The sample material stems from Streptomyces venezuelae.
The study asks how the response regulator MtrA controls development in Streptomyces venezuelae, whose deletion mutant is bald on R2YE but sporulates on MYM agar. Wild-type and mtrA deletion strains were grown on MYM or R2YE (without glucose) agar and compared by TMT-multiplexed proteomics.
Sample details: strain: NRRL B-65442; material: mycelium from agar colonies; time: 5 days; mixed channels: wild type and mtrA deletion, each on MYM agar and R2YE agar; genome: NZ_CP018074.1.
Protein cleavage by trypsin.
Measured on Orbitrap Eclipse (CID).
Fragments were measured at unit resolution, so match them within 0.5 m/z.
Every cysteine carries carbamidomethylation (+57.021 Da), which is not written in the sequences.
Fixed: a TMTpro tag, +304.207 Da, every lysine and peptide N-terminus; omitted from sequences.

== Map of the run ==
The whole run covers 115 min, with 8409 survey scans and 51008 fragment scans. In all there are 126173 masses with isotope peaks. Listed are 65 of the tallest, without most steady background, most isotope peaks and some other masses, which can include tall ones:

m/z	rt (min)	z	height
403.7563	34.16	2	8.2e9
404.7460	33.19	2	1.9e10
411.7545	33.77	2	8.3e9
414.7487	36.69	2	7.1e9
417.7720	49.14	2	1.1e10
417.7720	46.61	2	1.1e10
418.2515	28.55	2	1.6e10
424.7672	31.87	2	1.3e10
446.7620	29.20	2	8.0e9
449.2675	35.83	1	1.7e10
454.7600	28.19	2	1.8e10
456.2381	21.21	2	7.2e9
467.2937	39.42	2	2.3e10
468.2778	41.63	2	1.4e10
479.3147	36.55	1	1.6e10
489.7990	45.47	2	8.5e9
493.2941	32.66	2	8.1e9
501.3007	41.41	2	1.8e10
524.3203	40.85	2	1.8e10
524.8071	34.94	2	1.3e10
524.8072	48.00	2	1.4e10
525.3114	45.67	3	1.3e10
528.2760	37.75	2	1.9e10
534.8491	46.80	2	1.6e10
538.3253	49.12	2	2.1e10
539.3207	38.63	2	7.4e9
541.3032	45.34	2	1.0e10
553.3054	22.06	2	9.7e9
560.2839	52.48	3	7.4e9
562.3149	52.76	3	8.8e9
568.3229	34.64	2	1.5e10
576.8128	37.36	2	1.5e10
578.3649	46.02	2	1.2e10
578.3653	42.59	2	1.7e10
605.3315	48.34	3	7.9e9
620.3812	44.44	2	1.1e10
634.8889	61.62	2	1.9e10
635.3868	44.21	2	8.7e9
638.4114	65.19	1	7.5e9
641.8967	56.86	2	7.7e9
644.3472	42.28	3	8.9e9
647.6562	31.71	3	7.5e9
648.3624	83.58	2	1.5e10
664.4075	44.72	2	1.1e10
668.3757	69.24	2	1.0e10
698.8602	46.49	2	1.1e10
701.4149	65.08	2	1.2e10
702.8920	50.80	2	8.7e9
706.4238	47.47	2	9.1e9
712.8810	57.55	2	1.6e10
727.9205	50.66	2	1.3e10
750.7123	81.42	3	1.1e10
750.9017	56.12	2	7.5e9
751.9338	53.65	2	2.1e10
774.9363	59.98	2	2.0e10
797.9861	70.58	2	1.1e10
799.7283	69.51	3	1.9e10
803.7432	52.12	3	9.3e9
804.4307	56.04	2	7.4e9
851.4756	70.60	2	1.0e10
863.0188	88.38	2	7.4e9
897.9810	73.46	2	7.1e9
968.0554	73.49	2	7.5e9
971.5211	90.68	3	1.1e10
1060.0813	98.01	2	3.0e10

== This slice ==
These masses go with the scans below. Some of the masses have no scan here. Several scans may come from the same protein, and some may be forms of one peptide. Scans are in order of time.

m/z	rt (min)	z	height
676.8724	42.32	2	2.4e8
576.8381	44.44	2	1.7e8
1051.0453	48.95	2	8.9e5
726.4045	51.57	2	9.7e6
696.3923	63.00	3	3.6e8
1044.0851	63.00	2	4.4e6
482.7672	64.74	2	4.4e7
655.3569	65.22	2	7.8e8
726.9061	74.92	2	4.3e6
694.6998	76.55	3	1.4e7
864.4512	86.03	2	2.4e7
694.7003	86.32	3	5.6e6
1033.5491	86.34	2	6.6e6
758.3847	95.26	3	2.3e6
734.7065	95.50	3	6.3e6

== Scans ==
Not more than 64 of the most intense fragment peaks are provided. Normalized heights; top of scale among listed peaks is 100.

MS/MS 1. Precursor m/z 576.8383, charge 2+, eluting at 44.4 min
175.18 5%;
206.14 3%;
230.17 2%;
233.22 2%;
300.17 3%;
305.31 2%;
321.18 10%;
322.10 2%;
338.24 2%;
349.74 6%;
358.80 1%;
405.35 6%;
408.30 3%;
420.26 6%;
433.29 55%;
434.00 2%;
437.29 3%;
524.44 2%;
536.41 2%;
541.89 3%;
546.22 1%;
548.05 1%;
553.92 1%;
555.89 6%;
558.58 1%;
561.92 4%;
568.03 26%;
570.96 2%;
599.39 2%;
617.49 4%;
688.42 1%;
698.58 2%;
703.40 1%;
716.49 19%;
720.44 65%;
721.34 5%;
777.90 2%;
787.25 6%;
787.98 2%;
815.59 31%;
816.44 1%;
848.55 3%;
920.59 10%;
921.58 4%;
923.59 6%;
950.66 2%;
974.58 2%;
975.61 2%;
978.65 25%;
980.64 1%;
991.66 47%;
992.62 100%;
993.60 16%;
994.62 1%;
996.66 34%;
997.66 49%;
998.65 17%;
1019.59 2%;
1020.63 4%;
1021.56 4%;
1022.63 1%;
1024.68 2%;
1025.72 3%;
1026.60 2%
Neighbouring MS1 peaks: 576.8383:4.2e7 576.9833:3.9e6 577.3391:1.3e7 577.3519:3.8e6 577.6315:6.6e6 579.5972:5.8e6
Assignments: [(175.18, "y1"), (338.24, "y2"), (437.29, "y3"), (720.44, "y6"), (433.29, "b1"), (617.49, "b3"), (716.49, "b4"), (815.59, "b5"), (978.65, "b6"), (321.18, "y2-NH3"), (420.26, "y3-NH3"), (599.39, "b3-H2O"), (405.35, "a1"), (950.66, "a6"), (568.03, "precursor-H2O²⁺"), (721.34, "y6+i"), (816.44, "b5+i")]
Suggested sequence: QPSVVYR
ID confidence: fairly confident

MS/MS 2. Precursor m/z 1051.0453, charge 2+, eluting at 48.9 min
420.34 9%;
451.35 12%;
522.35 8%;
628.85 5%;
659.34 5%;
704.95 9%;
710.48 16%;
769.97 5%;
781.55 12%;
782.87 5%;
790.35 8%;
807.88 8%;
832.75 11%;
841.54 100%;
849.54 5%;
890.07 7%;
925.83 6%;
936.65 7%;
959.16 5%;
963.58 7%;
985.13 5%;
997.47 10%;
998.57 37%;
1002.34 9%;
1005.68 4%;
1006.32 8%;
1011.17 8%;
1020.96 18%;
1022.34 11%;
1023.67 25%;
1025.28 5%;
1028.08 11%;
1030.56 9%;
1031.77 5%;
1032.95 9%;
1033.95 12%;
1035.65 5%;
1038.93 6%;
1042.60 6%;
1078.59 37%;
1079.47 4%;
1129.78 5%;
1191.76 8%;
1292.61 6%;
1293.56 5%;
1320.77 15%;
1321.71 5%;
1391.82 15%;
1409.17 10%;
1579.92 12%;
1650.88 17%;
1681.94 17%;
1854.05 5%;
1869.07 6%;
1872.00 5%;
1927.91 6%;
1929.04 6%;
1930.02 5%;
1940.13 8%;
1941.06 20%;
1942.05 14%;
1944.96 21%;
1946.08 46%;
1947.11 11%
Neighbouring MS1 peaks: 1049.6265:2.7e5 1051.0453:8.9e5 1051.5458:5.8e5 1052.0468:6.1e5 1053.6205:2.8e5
Assignments: [(451.35, "y1"), (522.35, "y2"), (710.48, "y4"), (781.55, "y5"), (1023.67, "y7"), (704.95, "y10²⁺"), (1681.94, "y13"), (841.54, "y13²⁺"), (420.34, "b1"), (849.54, "b5"), (963.58, "b6"), (1078.59, "b7"), (1191.76, "b8"), (1320.77, "b9"), (1579.92, "b12"), (1650.88, "b13"), (1005.68, "y7-H2O"), (832.75, "y13-H2O²⁺"), (1391.82, "b10 or y10-NH3"), (1079.47, "b7+i"), (1321.71, "b9+i")]
Suggested sequence: DSGERNDLEAGMAK
ID confidence: confident

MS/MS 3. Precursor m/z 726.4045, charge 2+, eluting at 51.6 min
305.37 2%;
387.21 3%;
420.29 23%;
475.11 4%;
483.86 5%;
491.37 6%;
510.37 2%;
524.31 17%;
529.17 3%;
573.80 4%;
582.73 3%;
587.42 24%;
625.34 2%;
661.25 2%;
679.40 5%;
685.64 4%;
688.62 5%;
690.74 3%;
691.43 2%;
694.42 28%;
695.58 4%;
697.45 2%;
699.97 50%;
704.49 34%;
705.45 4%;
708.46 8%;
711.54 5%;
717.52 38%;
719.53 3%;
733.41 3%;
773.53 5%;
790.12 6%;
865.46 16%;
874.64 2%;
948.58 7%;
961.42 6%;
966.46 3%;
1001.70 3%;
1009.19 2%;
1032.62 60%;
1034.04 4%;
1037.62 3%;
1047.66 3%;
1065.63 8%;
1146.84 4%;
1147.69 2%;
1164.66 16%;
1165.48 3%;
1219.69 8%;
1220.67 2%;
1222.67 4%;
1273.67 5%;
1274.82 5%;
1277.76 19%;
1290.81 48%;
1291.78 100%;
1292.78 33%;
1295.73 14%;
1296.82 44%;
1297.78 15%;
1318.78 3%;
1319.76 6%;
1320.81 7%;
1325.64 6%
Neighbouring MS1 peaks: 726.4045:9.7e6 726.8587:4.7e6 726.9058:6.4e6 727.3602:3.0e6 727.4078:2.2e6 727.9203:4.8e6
Assignments: [(587.42, "y5"), (773.53, "y7"), (874.64, "y8"), (1032.62, "y10"), (420.29, "b1"), (491.37, "b2"), (679.40, "b4"), (865.46, "b6"), (966.46, "b7"), (1065.63, "b8"), (1164.66, "b9"), (1277.76, "b10"), (948.58, "b7-H2O"), (1047.66, "b8-H2O"), (708.46, "a5"), (1037.62, "a8"), (717.52, "precursor-H2O²⁺"), (1165.48, "b9+i")]
Suggested sequence: DASTGETVVLR
ID confidence: confident

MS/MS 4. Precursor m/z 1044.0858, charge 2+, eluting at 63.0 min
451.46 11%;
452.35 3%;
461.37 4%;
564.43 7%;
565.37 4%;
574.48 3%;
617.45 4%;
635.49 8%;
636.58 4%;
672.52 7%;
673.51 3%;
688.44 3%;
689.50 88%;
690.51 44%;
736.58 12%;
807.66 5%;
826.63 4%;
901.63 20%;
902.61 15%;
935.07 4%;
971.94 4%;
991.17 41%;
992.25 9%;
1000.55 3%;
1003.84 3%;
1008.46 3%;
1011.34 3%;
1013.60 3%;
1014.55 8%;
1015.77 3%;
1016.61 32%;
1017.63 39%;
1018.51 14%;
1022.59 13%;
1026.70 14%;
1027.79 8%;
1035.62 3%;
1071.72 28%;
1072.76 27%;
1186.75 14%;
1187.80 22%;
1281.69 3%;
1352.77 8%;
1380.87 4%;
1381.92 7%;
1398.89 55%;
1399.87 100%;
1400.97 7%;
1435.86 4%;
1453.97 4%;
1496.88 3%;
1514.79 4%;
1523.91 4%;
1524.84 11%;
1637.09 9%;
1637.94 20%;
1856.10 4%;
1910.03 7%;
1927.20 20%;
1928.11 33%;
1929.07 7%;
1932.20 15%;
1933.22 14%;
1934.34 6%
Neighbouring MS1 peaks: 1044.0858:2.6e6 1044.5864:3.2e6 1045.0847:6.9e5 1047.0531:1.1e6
Assignments: [(451.46, "y1"), (564.43, "y2"), (635.49, "y3"), (736.58, "y4"), (807.66, "y5"), (1071.72, "y7"), (1186.75, "y8"), (1398.89, "y10"), (461.37, "b1"), (574.48, "b2"), (689.50, "b3"), (901.63, "b5"), (1016.61, "b6"), (1523.91, "b11"), (1637.09, "b12"), (617.45, "y3-H2O"), (1380.87, "y10-H2O"), (1381.92, "y10-NH3"), (1496.88, "y11-NH3"), (672.52, "b3-NH3"), (1435.86, "b10-NH3"), (452.35, "y1+i"), (636.58, "y3+i"), (673.51, "b3-NH3+i"), (690.51, "b3+i")]
Suggested sequence: RLDPDDTYATALK
ID confidence: confident

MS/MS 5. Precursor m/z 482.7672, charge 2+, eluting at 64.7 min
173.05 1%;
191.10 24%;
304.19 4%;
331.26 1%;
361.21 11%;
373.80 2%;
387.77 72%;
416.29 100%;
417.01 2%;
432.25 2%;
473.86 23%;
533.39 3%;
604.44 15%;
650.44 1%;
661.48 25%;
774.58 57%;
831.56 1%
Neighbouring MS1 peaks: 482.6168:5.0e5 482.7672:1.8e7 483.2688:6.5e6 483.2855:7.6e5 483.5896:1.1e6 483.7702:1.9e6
Assignments: [(191.10, "y2"), (304.19, "y3"), (361.21, "y4"), (432.25, "y5"), (533.39, "b2"), (604.44, "b3"), (661.48, "b4"), (774.58, "b5"), (831.56, "b6"), (473.86, "precursor-H2O²⁺")]
Suggested sequence: DLAGLGD
ID confidence: confident

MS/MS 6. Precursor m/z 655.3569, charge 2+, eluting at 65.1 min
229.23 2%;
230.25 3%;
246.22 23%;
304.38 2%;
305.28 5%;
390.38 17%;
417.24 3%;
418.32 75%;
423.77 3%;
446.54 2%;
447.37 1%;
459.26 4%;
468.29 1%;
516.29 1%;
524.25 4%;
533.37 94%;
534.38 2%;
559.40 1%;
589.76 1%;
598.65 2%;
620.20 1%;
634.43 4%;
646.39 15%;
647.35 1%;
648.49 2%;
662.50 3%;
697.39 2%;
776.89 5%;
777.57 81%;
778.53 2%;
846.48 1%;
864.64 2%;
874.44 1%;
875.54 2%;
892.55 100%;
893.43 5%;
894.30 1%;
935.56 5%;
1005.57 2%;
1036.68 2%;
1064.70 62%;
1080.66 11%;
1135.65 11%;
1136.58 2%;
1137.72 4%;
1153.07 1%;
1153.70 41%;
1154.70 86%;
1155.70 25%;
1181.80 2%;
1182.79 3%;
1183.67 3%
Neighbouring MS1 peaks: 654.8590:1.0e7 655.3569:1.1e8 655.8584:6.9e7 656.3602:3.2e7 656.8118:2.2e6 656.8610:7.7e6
Assignments: [(246.22, "y2"), (533.37, "y5"), (648.49, "y6"), (892.55, "y8"), (418.32, "b1"), (662.50, "b3"), (777.57, "b4"), (935.56, "b6"), (1064.70, "b7"), (1135.65, "b8"), (229.23, "y2-NH3"), (874.44, "y8-H2O"), (390.38, "a1"), (634.43, "a3"), (1036.68, "a7"), (646.39, "precursor-H2O²⁺"), (534.38, "y5+i"), (778.53, "b4+i"), (893.43, "y8+i"), (1136.58, "b8+i")]
Suggested sequence: LPFDSAEAR
ID confidence: confident

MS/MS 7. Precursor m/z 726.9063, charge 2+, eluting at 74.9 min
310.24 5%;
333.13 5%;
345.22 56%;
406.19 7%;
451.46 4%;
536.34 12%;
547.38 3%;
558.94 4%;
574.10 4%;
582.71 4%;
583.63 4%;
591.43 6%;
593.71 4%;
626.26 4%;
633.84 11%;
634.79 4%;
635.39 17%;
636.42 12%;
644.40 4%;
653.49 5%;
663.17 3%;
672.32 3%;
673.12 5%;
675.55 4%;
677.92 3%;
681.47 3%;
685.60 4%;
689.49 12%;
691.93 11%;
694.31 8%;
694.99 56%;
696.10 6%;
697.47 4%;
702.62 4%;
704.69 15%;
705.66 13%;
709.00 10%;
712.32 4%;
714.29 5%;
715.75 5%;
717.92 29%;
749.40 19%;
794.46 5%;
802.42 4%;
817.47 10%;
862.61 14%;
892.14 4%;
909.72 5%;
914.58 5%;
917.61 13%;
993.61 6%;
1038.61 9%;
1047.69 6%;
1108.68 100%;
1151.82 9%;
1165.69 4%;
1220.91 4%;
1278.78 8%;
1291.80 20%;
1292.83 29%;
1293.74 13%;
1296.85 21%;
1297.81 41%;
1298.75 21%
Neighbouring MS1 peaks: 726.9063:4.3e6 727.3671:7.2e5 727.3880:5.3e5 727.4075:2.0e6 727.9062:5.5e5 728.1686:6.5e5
Assignments: [(345.22, "y3"), (591.43, "y5"), (817.47, "y7"), (1047.69, "y9"), (406.19, "b1"), (636.42, "b3"), (749.40, "b4"), (862.61, "b5"), (993.61, "b6"), (1108.68, "b7"), (1165.69, "b8"), (1278.78, "b9"), (717.92, "precursor-H2O²⁺")]
Suggested sequence: TTELIMDGLR
ID confidence: confident

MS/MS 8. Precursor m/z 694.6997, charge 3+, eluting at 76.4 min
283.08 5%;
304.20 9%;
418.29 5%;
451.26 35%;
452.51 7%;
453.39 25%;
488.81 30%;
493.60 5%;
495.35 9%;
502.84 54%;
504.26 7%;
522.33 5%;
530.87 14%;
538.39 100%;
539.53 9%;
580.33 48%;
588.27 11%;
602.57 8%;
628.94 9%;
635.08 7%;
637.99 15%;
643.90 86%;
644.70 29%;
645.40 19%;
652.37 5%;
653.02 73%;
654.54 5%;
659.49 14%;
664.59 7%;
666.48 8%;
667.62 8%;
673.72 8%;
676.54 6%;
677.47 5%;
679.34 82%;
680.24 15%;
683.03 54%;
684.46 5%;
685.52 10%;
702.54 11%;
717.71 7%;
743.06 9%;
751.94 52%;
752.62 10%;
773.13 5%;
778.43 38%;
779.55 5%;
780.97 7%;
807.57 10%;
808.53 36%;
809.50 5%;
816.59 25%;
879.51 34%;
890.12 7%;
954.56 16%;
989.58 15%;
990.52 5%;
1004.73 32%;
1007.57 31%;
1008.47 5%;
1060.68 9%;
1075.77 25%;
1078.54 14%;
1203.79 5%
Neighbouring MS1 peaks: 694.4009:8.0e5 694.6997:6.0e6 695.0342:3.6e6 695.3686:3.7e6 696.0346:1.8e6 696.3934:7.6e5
Assignments: [(304.20, "y2"), (451.26, "y3"), (580.33, "y4"), (679.34, "y5"), (778.43, "y6"), (879.51, "y7"), (1007.57, "y8"), (504.26, "y8²⁺"), (1078.54, "y9"), (637.99, "y11²⁺"), (418.29, "b1"), (808.53, "b5"), (453.39, "b6²⁺"), (1004.73, "b7"), (502.84, "b7²⁺"), (1075.77, "b8"), (538.39, "b8²⁺"), (1203.79, "b9"), (602.57, "b9²⁺"), (653.02, "b10²⁺"), (702.54, "b11²⁺"), (751.94, "b12²⁺"), (816.59, "b13²⁺"), (890.12, "b14²⁺"), (954.56, "b15²⁺"), (989.58, "y8-H2O"), (495.35, "y8-H2O²⁺"), (530.87, "y9-H2O²⁺"), (628.94, "y11-H2O²⁺"), (676.54, "b3-H2O"), (643.90, "b10-H2O²⁺"), (743.06, "b12-H2O²⁺"), (807.57, "b13-H2O²⁺"), (666.48, "a3 or y12²⁺"), (680.24, "y5+i"), (779.55, "y6+i"), (809.50, "b5+i"), (1008.47, "y8+i")]
Suggested sequence: IFEGGPVAQTVVEM(ox)ER
ID confidence: confident

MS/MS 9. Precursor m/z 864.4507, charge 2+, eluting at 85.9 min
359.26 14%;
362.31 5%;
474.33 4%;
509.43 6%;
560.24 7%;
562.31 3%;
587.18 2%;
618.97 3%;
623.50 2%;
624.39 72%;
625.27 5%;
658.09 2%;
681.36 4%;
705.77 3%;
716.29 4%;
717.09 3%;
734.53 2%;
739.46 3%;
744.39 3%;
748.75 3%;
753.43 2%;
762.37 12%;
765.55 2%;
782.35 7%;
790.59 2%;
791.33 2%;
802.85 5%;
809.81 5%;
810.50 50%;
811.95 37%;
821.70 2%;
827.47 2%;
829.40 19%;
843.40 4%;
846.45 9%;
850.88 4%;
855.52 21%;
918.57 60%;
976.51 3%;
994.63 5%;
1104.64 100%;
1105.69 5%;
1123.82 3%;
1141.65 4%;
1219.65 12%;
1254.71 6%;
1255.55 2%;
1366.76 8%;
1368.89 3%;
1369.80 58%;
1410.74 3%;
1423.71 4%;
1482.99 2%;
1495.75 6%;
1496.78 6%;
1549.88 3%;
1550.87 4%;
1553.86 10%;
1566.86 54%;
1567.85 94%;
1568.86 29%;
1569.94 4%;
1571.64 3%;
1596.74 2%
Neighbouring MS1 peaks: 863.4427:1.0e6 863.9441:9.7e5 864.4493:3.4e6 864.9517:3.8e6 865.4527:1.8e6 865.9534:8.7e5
Assignments: [(359.26, "y3"), (474.33, "y4"), (734.53, "y6"), (918.57, "y8"), (1104.64, "y10"), (1219.65, "y11"), (1366.76, "y12"), (362.31, "b1"), (509.43, "b2"), (624.39, "b3"), (681.36, "b4"), (810.50, "b5"), (994.63, "b7"), (1141.65, "b8"), (1254.71, "b9"), (1369.80, "b10"), (1553.86, "b12"), (976.51, "b7-H2O"), (855.52, "precursor-H2O²⁺"), (625.27, "b3+i"), (1105.69, "y10+i"), (1255.55, "b9+i")]
Suggested sequence: GFDGEPSFIDLAR
ID confidence: tentative
Alternatives: GFDGEPSFLDLAR - tentative
The I/L forms fit the peaks equally well.

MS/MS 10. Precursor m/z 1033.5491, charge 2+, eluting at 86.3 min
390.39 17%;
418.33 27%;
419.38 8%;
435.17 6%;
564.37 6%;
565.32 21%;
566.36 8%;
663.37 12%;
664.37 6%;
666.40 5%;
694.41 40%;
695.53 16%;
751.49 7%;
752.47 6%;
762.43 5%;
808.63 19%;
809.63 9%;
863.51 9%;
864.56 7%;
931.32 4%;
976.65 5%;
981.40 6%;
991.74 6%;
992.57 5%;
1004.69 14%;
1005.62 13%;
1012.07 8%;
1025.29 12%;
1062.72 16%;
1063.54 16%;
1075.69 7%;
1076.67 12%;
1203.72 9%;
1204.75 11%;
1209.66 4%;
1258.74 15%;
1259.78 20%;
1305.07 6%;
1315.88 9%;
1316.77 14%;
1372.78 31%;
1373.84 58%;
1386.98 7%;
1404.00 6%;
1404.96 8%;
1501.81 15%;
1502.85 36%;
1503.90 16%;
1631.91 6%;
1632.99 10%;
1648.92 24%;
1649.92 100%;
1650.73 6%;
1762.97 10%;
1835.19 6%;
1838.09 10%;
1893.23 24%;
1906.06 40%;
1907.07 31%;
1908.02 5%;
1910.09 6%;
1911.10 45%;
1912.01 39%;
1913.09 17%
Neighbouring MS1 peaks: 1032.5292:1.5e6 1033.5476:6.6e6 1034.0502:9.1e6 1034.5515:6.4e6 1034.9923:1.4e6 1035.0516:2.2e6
Relative to scan 8, this peptide measures about 15.99 Da lighter. Recurring here: scan 8's b1, b5, b7, b8 and b9. Moved by the same mass: that scan's y3 to 435.17, y4 to 564.37, y5 to 663.37, y6 to 762.43, y7 to 863.51.
Assignments: [(435.17, "y3"), (564.37, "y4"), (663.37, "y5"), (762.43, "y6"), (863.51, "y7"), (991.74, "y8"), (1062.72, "y9"), (1258.74, "y11"), (1315.88, "y12"), (1372.78, "y13"), (1501.81, "y14"), (1648.92, "y15"), (418.33, "b1"), (565.32, "b2"), (694.41, "b3"), (751.49, "b4"), (808.63, "b5"), (1004.69, "b7"), (1075.69, "b8"), (1203.72, "b9"), (1404.00, "b11"), (1502.85, "b12"), (1762.97, "b14"), (1386.98, "b11-NH3"), (390.39, "a1"), (666.40, "a3"), (976.65, "a7"), (419.38, "b1+i"), (566.36, "b2+i"), (664.37, "y5+i"), (695.53, "b3+i"), (809.63, "b5+i"), (864.56, "y7+i"), (1503.90, "b12+i")]
Suggested sequence: IFEGGPVAQTVVEMER
ID confidence: confident

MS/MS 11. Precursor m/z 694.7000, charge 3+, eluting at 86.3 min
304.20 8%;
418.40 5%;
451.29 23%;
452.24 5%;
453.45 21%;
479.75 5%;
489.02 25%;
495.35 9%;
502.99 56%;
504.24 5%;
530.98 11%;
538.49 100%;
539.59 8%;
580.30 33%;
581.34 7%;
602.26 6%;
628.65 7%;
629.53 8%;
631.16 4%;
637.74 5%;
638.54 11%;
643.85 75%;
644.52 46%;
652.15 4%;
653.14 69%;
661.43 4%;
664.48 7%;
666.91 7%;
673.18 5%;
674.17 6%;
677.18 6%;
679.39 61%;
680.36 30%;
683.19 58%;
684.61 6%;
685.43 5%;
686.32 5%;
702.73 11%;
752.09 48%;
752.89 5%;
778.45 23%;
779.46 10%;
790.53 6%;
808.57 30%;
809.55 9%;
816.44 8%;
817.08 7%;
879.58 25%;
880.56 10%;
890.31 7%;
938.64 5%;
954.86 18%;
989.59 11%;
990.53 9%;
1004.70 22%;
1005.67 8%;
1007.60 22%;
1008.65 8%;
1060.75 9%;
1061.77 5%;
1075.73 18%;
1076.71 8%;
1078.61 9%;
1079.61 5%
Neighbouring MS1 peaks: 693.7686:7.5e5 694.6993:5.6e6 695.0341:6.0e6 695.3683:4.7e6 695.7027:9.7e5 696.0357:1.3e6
The same precursor as scan 8, but 10 min later. Shared peaks include scan 8's y2, y3, y4, y5, y6, y7, y8 and y9.
Assignments: [(304.20, "y2"), (451.29, "y3"), (580.30, "y4"), (679.39, "y5"), (778.45, "y6"), (879.58, "y7"), (1007.60, "y8"), (1078.61, "y9"), (418.40, "b1"), (808.57, "b5"), (453.45, "b6²⁺"), (1004.70, "b7"), (502.99, "b7²⁺"), (1075.73, "b8"), (538.49, "b8²⁺"), (653.14, "b10²⁺"), (702.73, "b11²⁺"), (752.09, "b12²⁺"), (816.44, "b13²⁺"), (954.86, "b15²⁺"), (661.43, "y5-H2O"), (989.59, "y8-H2O"), (495.35, "y8-H2O²⁺"), (530.98, "y9-H2O²⁺"), (790.53, "b5-H2O"), (643.85, "b10-H2O²⁺"), (452.24, "y3+i"), (581.34, "y4+i"), (680.36, "y5+i"), (779.46, "y6+i"), (809.55, "b5+i"), (880.56, "y7+i"), (990.53, "y8-H2O+i"), (1005.67, "b7+i"), (1008.65, "y8+i"), (1076.71, "b8+i"), (1079.61, "y9+i")]
Suggested sequence: IFEGGPVAQTVVEM(ox)ER
ID confidence: confident

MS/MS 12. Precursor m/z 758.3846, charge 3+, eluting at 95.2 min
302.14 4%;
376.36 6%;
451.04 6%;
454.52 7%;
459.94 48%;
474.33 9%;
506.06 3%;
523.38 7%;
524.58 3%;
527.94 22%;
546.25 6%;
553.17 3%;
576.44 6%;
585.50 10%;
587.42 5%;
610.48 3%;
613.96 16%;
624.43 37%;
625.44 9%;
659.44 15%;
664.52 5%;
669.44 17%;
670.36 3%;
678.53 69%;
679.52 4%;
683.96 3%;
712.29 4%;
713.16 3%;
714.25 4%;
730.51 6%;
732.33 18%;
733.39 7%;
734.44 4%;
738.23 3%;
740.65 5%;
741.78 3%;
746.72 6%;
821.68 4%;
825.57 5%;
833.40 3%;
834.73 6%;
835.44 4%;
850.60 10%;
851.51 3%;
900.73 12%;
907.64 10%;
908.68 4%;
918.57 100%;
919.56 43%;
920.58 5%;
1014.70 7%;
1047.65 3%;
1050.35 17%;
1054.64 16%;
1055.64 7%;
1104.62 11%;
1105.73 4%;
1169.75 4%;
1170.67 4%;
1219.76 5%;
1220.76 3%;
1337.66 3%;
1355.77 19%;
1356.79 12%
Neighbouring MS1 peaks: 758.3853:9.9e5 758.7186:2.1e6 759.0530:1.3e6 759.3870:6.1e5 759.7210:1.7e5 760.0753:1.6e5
Assignments: [(474.33, "y4"), (587.42, "y5"), (918.57, "y8"), (459.94, "y8²⁺"), (1047.65, "y9"), (1104.62, "y10"), (1219.76, "y11"), (610.48, "y11²⁺"), (683.96, "y12²⁺"), (825.57, "y15²⁺"), (376.36, "b1"), (523.38, "b2"), (624.43, "b3"), (850.60, "b5"), (907.64, "b6"), (1054.64, "b7"), (527.94, "b7²⁺"), (1169.75, "b8"), (585.50, "b8²⁺"), (613.96, "b9²⁺"), (1355.77, "b10"), (678.53, "b10²⁺"), (900.73, "b14²⁺"), (1014.70, "b16²⁺"), (1050.35, "b17²⁺"), (1337.66, "b10-H2O"), (669.44, "b10-H2O²⁺"), (625.44, "b3+i"), (851.51, "b5+i"), (908.68, "b6+i"), (919.56, "y8+i"), (1055.64, "b7+i"), (1105.73, "y10+i"), (1220.76, "y11+i"), (1356.79, "b10+i")]
Suggested sequence: AFTPEGFDGEPSFIDLAR
ID confidence: tentative
Alternatives: AFTPEGFDGEPSFLDLAR - tentative
The I/L forms fit the peaks equally well.

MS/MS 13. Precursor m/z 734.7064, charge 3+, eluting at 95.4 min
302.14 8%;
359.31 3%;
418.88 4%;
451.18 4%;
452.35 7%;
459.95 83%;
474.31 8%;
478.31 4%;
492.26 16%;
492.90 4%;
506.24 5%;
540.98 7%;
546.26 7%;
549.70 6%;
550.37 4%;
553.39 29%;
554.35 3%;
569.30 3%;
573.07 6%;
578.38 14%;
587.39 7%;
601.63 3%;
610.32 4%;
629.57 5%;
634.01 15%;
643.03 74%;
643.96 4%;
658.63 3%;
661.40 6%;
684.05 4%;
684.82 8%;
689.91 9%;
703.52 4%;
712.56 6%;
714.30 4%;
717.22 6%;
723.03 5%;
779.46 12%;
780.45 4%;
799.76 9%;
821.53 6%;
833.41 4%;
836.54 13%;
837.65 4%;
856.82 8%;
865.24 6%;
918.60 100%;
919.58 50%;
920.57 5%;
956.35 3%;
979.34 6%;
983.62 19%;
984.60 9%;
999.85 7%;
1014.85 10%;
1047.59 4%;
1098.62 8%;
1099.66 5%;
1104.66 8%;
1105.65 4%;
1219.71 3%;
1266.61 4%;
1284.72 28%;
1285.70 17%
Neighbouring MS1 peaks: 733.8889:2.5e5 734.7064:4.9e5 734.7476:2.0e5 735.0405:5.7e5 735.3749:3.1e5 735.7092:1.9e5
Assignments: [(359.31, "y3"), (474.31, "y4"), (587.39, "y5"), (821.53, "y7"), (918.60, "y8"), (459.95, "y8²⁺"), (1047.59, "y9"), (1104.66, "y10"), (1219.71, "y11"), (610.32, "y11²⁺"), (684.05, "y12²⁺"), (712.56, "y13²⁺"), (452.35, "b1"), (553.39, "b2"), (779.46, "b4"), (836.54, "b5"), (983.62, "b6"), (492.26, "b6²⁺"), (1098.62, "b7"), (578.38, "b8²⁺"), (1284.72, "b9"), (643.03, "b9²⁺"), (1014.85, "b16²⁺"), (634.01, "b9-H2O²⁺"), (554.35, "b2+i"), (780.45, "b4+i"), (837.65, "b5+i"), (919.58, "y8+i"), (984.60, "b6+i"), (1099.66, "b7+i"), (1105.65, "y10+i"), (1285.70, "b9+i")]
Suggested sequence: FTPEGFDGEPSFIDLAR
ID confidence: tentative
Alternatives: FTPEGFDGEPSFLDLAR - tentative
The I/L forms fit the peaks equally well.

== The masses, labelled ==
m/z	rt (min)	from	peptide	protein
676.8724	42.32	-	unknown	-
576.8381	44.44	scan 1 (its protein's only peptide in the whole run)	QPSVVYR	raiA (rests on one peptide)
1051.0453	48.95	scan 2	DSGERNDLEAGMAK	Acyl-CoA dehydrogenase (A0A5P2BRK7)
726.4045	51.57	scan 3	DASTGETVVLR	opcA
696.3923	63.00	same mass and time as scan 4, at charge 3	RLDPDDTYATALK	opcA
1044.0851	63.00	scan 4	RLDPDDTYATALK	opcA
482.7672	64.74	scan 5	DLAGLGD	Enoyl-CoA hydratase (A0A5P2BDK9)
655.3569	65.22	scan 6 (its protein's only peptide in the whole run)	LPFDSAEAR	Ribonucleoside-diphosphate reductase (A0A5P2AUL5) (rests on one peptide)
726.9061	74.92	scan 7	TTELIMDGLR	Acyl-CoA dehydrogenase (A0A5P2BRK7)
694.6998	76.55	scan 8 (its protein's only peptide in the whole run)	IFEGGPVAQTVVEM(ox)ER	Roadblock/LC7 domain-containing protein (A0A5P1ZY91) (rests on one peptide)
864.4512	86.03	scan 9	GFDGEPSFIDLAR (I or L uncertain)	Enoyl-CoA hydratase (A0A5P2BDK9)
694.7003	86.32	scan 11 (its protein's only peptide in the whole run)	IFEGGPVAQTVVEM(ox)ER	Roadblock/LC7 domain-containing protein (A0A5P1ZY91) (rests on one peptide)
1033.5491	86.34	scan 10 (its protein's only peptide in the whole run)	IFEGGPVAQTVVEMER	Roadblock/LC7 domain-containing protein (A0A5P1ZY91) (rests on one peptide)
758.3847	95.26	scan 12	AFTPEGFDGEPSFIDLAR (I or L uncertain)	Enoyl-CoA hydratase (A0A5P2BDK9)
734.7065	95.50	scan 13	FTPEGFDGEPSFIDLAR (I or L uncertain)	Enoyl-CoA hydratase (A0A5P2BDK9)

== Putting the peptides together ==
- Scans 2 and 7: 2 peptides of Acyl-CoA dehydrogenase (DEJ48_06460, A0A5P2BRK7). These scans cover residues 224-233 and 323-336 of its 401 residues.
- Scans 3 and 4: 2 peptides of Glucose-6-phosphate dehydrogenase assembly protein OpcA (opcA, A0A5P2AX50). These scans cover residues 90-100 and 288-300 of its 353 residues.
- Scans 5, 9, 12 and 13: 4 peptides of Enoyl-CoA hydratase (DEJ47_08075, A0A5P2BDK9). These scans cover residues 78-95 and 261-267 of its 267 residues.